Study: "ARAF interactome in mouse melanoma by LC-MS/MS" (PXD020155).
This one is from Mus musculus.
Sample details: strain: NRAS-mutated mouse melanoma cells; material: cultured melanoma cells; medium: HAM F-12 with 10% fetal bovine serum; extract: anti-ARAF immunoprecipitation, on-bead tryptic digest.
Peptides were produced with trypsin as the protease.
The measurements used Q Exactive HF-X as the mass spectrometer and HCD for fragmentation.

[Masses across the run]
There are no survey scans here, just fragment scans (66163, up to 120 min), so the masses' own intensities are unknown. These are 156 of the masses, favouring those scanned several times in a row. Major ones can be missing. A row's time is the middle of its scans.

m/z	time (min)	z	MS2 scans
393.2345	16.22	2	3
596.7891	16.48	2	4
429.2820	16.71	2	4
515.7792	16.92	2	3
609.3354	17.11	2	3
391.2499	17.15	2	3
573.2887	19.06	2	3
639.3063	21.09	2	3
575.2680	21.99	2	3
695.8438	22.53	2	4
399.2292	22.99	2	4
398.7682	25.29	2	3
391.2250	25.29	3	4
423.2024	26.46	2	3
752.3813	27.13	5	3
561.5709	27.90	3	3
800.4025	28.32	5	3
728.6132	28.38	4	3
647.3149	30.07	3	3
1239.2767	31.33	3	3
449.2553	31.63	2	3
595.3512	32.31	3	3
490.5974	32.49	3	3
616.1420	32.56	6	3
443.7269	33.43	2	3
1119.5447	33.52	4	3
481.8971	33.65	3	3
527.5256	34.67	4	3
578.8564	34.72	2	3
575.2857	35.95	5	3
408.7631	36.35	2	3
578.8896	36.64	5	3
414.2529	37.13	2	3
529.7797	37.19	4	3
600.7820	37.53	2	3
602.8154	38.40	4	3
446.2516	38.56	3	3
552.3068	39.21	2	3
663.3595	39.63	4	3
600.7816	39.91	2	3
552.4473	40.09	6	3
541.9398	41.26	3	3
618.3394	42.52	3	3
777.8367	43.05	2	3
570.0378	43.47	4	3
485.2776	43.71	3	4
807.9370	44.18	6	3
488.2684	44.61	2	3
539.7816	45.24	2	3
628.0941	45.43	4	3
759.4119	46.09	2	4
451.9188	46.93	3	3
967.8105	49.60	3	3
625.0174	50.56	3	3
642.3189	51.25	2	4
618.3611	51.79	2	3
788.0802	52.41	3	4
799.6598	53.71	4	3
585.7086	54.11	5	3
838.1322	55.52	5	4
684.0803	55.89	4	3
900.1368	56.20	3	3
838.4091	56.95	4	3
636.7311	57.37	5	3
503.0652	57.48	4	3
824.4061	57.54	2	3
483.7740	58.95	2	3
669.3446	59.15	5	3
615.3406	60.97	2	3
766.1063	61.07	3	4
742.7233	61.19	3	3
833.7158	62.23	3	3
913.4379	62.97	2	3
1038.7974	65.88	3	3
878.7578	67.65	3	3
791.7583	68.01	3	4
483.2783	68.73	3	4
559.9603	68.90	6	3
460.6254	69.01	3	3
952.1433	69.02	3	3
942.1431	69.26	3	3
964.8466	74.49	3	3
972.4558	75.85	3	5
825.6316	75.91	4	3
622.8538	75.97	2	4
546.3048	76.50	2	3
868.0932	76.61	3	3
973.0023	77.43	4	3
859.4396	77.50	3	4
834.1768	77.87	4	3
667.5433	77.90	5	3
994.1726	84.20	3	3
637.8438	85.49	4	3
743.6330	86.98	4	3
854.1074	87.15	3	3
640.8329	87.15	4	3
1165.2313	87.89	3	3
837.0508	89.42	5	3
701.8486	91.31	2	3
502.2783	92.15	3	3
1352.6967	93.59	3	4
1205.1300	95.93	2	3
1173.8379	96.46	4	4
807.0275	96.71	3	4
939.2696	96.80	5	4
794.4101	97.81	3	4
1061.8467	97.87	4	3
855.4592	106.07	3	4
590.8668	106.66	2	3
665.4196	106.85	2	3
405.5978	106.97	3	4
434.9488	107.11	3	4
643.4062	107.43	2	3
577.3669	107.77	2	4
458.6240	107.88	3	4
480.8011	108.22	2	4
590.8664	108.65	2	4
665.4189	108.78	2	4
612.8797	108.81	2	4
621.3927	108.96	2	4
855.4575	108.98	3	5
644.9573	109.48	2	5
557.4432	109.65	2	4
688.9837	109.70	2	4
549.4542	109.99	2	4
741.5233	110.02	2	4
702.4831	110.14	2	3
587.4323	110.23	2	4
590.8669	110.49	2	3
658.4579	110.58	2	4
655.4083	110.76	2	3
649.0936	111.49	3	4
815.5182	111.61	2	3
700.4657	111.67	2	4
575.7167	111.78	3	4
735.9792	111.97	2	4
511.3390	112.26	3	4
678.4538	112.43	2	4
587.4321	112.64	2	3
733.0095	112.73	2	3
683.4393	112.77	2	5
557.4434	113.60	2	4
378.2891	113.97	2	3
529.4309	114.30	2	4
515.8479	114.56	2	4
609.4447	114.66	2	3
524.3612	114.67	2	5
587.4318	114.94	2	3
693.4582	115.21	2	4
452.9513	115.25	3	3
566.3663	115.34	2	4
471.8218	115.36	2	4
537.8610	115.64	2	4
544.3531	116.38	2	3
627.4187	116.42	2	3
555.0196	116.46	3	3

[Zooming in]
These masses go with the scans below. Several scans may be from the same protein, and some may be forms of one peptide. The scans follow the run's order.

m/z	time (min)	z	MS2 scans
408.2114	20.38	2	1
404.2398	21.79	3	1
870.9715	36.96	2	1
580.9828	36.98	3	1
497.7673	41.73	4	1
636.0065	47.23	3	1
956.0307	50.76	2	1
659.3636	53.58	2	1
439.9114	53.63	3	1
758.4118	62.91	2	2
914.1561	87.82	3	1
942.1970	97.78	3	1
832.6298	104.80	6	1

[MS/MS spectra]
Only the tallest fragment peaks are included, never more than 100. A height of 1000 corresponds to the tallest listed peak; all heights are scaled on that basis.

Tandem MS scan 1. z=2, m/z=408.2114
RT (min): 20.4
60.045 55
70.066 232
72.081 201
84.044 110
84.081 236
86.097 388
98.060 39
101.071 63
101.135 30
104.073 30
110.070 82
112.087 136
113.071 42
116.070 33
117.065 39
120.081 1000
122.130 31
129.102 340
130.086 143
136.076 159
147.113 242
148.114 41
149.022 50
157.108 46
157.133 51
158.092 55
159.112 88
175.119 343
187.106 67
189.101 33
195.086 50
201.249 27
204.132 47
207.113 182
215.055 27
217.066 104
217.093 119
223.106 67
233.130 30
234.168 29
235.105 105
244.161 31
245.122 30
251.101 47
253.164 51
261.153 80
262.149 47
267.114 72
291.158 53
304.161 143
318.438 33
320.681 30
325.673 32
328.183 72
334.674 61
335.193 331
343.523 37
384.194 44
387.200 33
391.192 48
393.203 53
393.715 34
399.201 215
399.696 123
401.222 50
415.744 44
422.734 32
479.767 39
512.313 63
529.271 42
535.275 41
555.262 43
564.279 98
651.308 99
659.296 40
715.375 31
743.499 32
First choice: none found

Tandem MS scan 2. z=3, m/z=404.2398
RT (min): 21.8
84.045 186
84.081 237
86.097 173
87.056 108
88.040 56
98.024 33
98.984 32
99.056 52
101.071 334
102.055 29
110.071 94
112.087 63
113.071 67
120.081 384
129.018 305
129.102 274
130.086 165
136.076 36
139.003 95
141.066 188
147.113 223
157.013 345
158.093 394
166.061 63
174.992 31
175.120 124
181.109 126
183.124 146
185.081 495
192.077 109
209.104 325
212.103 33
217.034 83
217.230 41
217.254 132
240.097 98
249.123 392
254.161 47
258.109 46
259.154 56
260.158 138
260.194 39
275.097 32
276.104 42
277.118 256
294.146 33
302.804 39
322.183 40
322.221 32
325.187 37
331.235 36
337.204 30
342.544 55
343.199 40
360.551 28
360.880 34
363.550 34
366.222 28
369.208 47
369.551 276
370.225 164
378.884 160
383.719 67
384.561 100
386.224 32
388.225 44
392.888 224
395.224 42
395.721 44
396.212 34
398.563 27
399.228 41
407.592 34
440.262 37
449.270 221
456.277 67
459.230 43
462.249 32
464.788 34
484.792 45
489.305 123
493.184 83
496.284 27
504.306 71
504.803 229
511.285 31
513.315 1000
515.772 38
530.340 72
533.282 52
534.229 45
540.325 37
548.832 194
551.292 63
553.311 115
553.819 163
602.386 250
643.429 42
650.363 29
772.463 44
First choice: NAPRELNRLK
How sure: 99%
Peak assignments:
147.113,y1+
260.194,y2+
530.340,y4+
643.429,y5+
322.221,y5++
772.463,y6+
464.788,y7++
513.315,y8++
342.544,y8+++
548.832,y9++
366.222,y9+++
129.102,y1-H2O+
130.086,y1-NH3+
456.277,y7-NH3++
504.306,y8-H2O++
504.803,y8-NH3++
540.325,y9-NH3++
87.056,a1+
158.093,a2+
398.563,parent-NH3+++
496.284,int PREL
84.045,E-H2O immonium
84.081,K-NH3 immonium
86.097,L/I immonium
102.055,E immonium
112.087,R-NH3 immonium

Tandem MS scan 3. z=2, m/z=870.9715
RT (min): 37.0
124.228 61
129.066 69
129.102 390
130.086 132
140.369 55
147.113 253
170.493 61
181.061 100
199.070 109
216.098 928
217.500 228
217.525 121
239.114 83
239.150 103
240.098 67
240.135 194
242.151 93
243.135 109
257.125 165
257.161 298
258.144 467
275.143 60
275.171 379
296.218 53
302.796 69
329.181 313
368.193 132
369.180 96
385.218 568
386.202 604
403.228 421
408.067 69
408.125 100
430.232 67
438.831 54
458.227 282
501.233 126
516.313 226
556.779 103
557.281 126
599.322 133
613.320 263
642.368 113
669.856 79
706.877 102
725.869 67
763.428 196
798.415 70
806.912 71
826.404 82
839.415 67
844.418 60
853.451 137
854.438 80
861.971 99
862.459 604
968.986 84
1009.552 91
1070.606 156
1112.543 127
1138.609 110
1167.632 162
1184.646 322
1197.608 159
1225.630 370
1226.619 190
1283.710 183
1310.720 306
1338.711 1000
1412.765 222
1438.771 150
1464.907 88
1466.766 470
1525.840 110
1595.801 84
First choice: SQLEVNGRNNLIQQK
How sure: 99%
Peak assignments:
147.113,y1+
275.171,y2+
403.228,y3+
516.313,y4+
1070.606,y9+
1184.646,y10+
1283.710,y11+
642.368,y11++
1412.765,y12+
706.877,y12++
1525.840,y13+
763.428,y13++
216.098,b2+
329.181,b3+
458.227,b4+
1112.543,b10+
556.779,b10++
1225.630,b11+
613.320,b11++
1338.711,b12+
669.856,b12++
1466.766,b13+
129.102,y1-H2O+
130.086,y1-NH3+
257.161,y2-H2O+
258.144,y2-NH3+
385.218,y3-H2O+
386.202,y3-NH3+
1167.632,y10-NH3+
199.070,b2-NH3+
430.232,a4+
1310.720,a12+
1438.771,a13+
861.971,parent-H2O++
862.459,parent-NH3++
242.151,int QL
243.135,int LE
257.125,int QQ
557.281,b10++ isotope

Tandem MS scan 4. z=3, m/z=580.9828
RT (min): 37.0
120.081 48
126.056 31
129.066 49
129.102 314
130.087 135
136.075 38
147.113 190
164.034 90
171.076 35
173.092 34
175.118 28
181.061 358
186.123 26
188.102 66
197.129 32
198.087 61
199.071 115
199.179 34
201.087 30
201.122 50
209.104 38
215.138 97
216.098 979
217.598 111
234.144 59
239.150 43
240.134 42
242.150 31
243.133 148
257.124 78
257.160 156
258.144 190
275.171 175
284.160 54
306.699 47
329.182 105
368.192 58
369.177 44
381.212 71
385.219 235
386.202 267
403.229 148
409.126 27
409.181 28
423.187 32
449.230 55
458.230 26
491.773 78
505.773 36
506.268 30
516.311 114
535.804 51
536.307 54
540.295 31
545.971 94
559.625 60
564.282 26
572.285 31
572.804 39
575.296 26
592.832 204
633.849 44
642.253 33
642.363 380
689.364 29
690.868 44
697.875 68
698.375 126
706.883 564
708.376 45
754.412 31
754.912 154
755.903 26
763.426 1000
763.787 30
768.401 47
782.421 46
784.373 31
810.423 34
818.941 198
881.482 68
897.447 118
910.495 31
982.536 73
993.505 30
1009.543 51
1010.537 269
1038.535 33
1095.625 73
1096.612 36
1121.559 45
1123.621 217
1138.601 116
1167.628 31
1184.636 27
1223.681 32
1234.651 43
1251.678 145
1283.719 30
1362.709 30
Same neutral mass as scan 3, at another charge and at about the same time. Shared peaks include scan 3's y1+, y2+, y3+, y4+, y11+, y11++, y12++ and y13++.
First choice: SQLEVNGRNNLIQQK
How sure: 99%
Peak assignments:
147.113,y1+
275.171,y2+
403.229,y3+
516.311,y4+
535.804,y9++
592.832,y10++
1283.719,y11+
642.363,y11++
706.883,y12++
763.426,y13++
216.098,b2+
329.182,b3+
129.102,y1-H2O+
130.087,y1-NH3+
257.160,y2-H2O+
258.144,y2-NH3+
385.219,y3-H2O+
386.202,y3-NH3+
1167.628,y10-NH3+
633.849,y11-NH3++
697.875,y12-H2O++
698.375,y12-NH3++
754.912,y13-NH3++
818.941,y14-NH3++
198.087,b2-H2O+
199.071,b2-NH3+
188.102,a2+
215.138,int LE-CO
242.150,int QL
243.133,int LE
257.124,int QQ
536.307,y9++ isotope

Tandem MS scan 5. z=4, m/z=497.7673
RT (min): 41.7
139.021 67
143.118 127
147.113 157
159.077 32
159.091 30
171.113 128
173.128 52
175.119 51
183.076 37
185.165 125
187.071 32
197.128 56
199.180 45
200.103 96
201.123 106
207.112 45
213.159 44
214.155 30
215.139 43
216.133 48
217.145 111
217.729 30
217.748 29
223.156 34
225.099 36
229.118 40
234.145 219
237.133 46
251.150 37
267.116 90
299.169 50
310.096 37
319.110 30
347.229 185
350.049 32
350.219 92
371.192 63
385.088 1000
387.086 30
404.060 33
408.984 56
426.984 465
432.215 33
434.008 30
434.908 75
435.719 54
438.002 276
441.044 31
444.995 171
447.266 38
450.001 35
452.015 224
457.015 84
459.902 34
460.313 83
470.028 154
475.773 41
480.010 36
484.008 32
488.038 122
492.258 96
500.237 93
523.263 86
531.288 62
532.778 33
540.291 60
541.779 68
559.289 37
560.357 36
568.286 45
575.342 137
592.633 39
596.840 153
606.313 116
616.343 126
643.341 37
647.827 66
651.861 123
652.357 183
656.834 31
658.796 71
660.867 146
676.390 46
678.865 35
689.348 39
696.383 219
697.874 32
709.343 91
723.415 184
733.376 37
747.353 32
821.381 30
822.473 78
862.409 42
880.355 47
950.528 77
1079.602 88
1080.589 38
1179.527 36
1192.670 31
First choice: IVHSSMTRAVETTDIISK
How sure: 99%
Peak assignments:
147.113,y1+
234.145,y2+
347.229,y3+
460.313,y4+
575.342,y5+
676.390,y6+
592.633,y16+++
213.159,b2+
350.219,b3+
492.258,b9++
606.313,b11++
656.834,b12++
216.133,y2-H2O+
647.827,b12-H2O++
185.165,a2+
Apparently also in the isolation window: VAQLEQVYIRGSK (3+), giving b2+ 171.113, b3+ 299.169, y4+ 447.266, y6+ 723.415, y10+ 1192.670

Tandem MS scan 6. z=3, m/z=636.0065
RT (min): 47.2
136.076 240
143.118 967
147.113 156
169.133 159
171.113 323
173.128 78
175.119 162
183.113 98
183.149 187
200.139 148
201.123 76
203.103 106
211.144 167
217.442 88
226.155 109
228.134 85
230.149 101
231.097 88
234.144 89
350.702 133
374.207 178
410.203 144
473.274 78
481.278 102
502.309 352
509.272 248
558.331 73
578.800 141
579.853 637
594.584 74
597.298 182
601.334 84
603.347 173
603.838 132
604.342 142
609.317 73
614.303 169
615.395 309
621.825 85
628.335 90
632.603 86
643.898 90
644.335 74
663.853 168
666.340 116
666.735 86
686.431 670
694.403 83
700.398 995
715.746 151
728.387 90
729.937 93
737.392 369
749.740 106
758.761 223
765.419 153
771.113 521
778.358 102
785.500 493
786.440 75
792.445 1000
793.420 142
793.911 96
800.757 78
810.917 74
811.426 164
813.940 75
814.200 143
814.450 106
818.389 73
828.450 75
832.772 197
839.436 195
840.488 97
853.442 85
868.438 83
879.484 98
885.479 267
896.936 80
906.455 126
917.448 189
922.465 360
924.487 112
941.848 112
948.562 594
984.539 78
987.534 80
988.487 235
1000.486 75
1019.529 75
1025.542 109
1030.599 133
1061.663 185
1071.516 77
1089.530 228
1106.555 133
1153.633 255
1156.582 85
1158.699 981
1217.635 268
First choice: AANPKDPVEVGQPSEVLR
How sure: 90%
Peak assignments:
175.119,y1+
603.347,y5+
700.398,y6+
350.702,y6++
828.450,y7+
885.479,y8+
984.539,y9+
597.298,b6+
793.420,b8+
922.465,b9+
811.426,y7-NH3+
765.419,a8+

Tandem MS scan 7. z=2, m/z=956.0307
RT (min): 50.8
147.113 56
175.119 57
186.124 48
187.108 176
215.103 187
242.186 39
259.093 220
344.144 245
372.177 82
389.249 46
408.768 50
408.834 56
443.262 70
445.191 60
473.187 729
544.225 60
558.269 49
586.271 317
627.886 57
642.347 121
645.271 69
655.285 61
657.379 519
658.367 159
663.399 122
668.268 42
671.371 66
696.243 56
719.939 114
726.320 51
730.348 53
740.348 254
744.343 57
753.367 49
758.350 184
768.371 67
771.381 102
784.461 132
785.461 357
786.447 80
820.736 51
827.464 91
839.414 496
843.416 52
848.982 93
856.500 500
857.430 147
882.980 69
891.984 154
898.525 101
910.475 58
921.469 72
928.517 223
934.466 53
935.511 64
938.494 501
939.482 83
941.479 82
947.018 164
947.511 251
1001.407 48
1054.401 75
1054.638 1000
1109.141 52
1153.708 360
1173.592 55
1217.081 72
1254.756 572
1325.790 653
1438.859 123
First choice: DVEEIATVVVAKPRQEK
How sure: 99%
Peak assignments:
147.113,y1+
785.461,y6+
856.500,y7+
1054.638,y9+
1153.708,y10+
1254.756,y11+
627.886,y11++
1325.790,y12+
663.399,y12++
1438.859,y13+
719.939,y13++
784.461,y14++
848.982,y15++
898.525,y16++
215.103,b2+
344.144,b3+
473.187,b4+
586.271,b5+
758.350,b7+
857.430,b8+
882.980,b16++
740.348,b7-H2O+
839.414,b8-H2O+
938.494,b9-H2O+
187.108,a2+
445.191,a4+
947.018,parent-H2O++
947.511,parent-NH3++
259.093,int EE
372.177,int EEI

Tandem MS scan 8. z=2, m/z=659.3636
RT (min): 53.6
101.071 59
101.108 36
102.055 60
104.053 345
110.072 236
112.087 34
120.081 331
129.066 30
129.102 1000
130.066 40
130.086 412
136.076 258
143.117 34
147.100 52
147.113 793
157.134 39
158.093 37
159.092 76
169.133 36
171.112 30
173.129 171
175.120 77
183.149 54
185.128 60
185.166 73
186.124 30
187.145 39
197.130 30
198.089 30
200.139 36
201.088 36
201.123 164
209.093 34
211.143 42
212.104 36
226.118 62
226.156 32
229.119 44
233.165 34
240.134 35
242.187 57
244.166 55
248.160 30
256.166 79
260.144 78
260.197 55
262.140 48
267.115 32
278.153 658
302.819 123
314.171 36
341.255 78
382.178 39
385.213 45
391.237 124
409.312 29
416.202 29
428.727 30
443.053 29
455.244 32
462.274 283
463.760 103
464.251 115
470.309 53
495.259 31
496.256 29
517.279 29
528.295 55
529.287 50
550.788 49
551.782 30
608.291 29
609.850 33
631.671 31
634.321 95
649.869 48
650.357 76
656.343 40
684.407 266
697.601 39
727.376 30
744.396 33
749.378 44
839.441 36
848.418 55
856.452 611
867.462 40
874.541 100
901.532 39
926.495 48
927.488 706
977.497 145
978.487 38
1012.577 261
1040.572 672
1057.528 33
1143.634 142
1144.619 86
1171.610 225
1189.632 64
First choice: SILRVDGDALMK
How sure: 99%
Peak assignments:
147.113,y1+
278.153,y2+
391.237,y3+
462.274,y4+
634.321,y6+
848.418,y8+
201.123,b2+
470.309,b4+
684.407,b6+
856.452,b8+
428.727,b8++
927.488,b9+
464.251,b9++
1040.572,b10+
1171.610,b11+
129.102,y1-H2O+
130.086,y1-NH3+
260.144,y2-H2O+
416.202,y8-NH3++
550.788,y10-NH3++
455.244,b9-H2O++
173.129,a2+
1012.577,a10+
650.357,parent-H2O++
157.134,int AL-CO
185.128,int AL
101.108,K immonium
104.053,M immonium
112.087,R-NH3 immonium

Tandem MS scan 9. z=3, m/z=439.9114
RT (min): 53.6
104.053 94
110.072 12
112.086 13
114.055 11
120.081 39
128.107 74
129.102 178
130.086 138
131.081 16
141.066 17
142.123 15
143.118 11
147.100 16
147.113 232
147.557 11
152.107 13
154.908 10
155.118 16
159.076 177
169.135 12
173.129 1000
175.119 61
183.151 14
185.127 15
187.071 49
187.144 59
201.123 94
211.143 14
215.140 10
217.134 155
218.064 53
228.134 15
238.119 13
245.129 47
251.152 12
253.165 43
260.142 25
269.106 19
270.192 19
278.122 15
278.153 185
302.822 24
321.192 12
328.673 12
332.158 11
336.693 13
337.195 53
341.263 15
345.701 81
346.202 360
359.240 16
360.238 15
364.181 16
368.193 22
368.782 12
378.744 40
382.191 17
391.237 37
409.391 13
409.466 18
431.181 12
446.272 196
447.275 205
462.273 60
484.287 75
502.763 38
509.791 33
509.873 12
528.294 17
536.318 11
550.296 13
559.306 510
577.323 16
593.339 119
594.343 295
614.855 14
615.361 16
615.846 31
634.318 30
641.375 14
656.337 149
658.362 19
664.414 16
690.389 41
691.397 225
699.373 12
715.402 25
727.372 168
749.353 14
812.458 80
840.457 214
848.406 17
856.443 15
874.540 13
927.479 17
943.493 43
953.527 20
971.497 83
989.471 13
Same neutral mass as scan 8, in a different charge state and at about the same time. Shared peaks include scan 8's b8+, b9+, y1+, y2+, y3+, y4+, y6+ and y8+.
First choice: SILRVDGDALMK
How sure: 99%
Peak assignments:
147.113,y1+
278.153,y2+
391.237,y3+
462.273,y4+
634.318,y6+
749.353,y7+
848.406,y8+
502.763,y9++
559.306,y10++
615.846,y11++
201.123,b2+
856.443,b8+
927.479,b9+
129.102,y1-H2O+
130.086,y1-NH3+
260.142,y2-H2O+
550.296,y10-H2O++
173.129,a2+
484.287,int LRVD
104.053,M immonium
112.086,R-NH3 immonium

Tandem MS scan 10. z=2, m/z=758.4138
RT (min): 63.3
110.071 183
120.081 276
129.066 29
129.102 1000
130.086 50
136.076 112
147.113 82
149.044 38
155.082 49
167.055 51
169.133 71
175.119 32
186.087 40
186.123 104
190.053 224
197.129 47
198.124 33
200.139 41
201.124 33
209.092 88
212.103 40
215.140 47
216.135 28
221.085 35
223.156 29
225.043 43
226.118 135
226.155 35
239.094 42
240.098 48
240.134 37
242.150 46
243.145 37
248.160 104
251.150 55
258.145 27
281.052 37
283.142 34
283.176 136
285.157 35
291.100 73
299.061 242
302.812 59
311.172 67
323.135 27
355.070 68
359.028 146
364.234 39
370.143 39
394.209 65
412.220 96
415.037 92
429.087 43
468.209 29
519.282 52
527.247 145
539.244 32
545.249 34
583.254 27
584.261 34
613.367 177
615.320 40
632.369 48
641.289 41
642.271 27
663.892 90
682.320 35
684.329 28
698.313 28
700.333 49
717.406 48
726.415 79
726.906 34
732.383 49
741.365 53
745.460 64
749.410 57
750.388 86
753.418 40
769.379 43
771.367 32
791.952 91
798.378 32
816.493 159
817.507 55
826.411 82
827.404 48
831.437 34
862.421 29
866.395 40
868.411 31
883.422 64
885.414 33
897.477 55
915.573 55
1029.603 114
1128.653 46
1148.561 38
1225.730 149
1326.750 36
First choice: [Acetyl]-M[Oxidation]TPVNVALIRDTK
How sure: 99%
Peak assignments:
147.113,y1+
248.160,y2+
519.282,y4+
632.369,y5+
745.460,y6+
816.493,y7+
915.573,y8+
1029.603,y9+
1128.653,y10+
1225.730,y11+
613.367,y11++
1326.750,y12+
663.892,y12++
190.053,b1+
291.100,b2+
700.333,b6+
771.367,b7+
129.102,y1-H2O+
130.086,y1-NH3+
370.143,b3-H2O+
583.254,b5-H2O+
682.320,b6-H2O+
726.415,parent-CH4SO++
749.410,parent-H2O++
285.157,int NVA
311.172,int PVN
412.220,int TPVN

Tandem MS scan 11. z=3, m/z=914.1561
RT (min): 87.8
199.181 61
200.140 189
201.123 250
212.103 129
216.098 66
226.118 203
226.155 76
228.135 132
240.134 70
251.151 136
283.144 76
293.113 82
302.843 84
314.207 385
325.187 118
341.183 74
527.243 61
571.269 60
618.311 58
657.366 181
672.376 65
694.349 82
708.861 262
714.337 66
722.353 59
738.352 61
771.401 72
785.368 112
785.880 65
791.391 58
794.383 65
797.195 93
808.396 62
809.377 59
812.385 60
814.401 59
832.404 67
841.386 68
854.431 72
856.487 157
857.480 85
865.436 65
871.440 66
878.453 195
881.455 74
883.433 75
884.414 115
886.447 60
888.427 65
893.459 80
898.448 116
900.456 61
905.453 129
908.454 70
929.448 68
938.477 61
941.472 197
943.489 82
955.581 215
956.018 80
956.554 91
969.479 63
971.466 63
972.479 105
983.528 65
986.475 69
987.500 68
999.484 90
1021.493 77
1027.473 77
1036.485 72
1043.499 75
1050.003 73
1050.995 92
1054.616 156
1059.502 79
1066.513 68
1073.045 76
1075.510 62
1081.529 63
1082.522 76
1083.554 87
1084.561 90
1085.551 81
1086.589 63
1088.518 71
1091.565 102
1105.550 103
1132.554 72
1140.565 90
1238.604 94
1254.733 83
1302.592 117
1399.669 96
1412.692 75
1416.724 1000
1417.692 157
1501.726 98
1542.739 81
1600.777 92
Compared with scan 7, this peptide measures about 829.40 Da heavier. The peaks in common include that scan's y7+, y9+ and y11+. Moved by the same mass: that scan's b4+ to 1302.592 (b12+ here).
First choice: VDGDALMKDVEEIATVVVAKPRQEK
How sure: 90%
Peak assignments:
657.366,y5+
856.487,y7+
955.581,y8+
1054.616,y9+
1254.733,y11+
956.018,y17++
571.269,b6+
1302.592,b12+
794.383,b15++
893.459,b17++
812.385,b8-H2O+
1027.473,b10-NH3+
785.368,b15-H2O++
785.880,b15-NH3++
969.479,b19-H2O++

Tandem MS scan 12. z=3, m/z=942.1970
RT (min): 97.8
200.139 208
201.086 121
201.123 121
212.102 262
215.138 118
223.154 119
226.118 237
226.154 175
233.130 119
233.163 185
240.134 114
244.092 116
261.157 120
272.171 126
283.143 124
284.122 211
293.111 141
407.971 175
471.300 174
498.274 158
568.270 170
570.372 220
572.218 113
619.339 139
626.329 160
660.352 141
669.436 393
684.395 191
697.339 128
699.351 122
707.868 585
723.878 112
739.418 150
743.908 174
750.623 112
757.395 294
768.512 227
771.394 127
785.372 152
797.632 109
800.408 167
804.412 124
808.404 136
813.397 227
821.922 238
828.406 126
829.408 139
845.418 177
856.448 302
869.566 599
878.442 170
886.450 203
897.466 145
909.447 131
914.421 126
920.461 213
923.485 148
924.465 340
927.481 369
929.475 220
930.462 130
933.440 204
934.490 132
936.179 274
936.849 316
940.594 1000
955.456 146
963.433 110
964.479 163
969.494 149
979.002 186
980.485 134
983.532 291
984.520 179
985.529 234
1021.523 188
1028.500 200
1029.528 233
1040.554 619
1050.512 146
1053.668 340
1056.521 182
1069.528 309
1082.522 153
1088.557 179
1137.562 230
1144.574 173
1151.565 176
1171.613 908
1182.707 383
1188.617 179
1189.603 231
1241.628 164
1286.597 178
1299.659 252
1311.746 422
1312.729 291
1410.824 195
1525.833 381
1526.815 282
Relative to scan 8, this peptide measures about 1506.86 Da heavier. Recurring here: that scan's b2+, b6+, b8+, b9+, b10+ and b11+.
First choice: SILRVDGDALMKDVEEIATVVVAKPR
How sure: 90%
Peak assignments:
272.171,y2+
471.300,y4+
570.372,y5+
669.436,y6+
768.512,y7+
869.566,y8+
940.594,y9+
1053.668,y10+
1182.707,y11+
1311.746,y12+
1410.824,y13+
1525.833,y14+
1312.729,y24++
201.123,b2+
684.395,b6+
856.448,b8+
927.481,b9+
1040.554,b10+
1171.613,b11+
707.868,b13++
757.395,b14++
821.922,b15++
886.450,b16++
699.351,b13-NH3++
813.397,b15-NH3++
934.490,b17-NH3++
969.494,b18-H2O++
936.179,parent-H2O+++
200.139,int AK
226.154,int KP
244.092,int GDA

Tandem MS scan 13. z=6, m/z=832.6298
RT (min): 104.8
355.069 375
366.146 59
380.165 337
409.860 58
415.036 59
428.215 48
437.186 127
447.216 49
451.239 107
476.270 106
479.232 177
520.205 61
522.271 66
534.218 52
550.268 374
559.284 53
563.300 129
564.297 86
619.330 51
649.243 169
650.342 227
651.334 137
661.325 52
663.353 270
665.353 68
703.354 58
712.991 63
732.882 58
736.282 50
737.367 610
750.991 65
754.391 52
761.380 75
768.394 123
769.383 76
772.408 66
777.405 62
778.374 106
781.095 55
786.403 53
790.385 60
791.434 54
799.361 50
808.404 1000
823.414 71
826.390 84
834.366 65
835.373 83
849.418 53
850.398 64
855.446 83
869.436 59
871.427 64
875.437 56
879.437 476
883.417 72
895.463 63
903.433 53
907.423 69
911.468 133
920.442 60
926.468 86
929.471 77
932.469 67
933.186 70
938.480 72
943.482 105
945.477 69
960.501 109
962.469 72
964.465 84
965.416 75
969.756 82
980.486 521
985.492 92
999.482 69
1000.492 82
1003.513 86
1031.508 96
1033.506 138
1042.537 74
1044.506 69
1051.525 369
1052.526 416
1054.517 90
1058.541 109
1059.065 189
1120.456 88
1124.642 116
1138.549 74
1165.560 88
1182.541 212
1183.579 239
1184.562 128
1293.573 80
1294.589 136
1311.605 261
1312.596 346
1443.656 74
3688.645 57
First choice: unassigned

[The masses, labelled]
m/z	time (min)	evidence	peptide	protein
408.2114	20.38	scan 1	unassigned	-
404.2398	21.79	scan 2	NAPRELNRLK	Llph
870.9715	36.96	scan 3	SQLEVNGRNNLIQQK	Mbnl3
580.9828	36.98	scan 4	SQLEVNGRNNLIQQK	Mbnl3
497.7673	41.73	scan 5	IVHSSMTRAVETTDIISK	Pgam5
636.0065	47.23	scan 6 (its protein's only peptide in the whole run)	AANPKDPVEVGQPSEVLR	Elf1 (rests on one peptide)
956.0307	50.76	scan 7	DVEEIATVVVAKPRQEK	Llph
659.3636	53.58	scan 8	SILRVDGDALMK	Llph
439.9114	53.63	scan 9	SILRVDGDALMK	Llph
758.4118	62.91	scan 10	[Acetyl]-M[Oxidation]TPVNVALIRDTK	Mbnl3
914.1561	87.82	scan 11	VDGDALMKDVEEIATVVVAKPRQEK	Llph
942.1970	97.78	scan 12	SILRVDGDALMKDVEEIATVVVAKPR	Llph
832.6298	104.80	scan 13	unassigned	-

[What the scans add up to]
- Scans 2, 7, 8, 9, 11 and 12: 5 peptides of Protein LLP homolog (Llph, Q9D945). These scans cover residues 21-59 of its 130 residues.
- Scans 3, 4 and 10: 2 peptides of Muscleblind-like protein 3 (Mbnl3, Q8R003). These scans cover residues 1-13 and 78-92 of its 342 residues.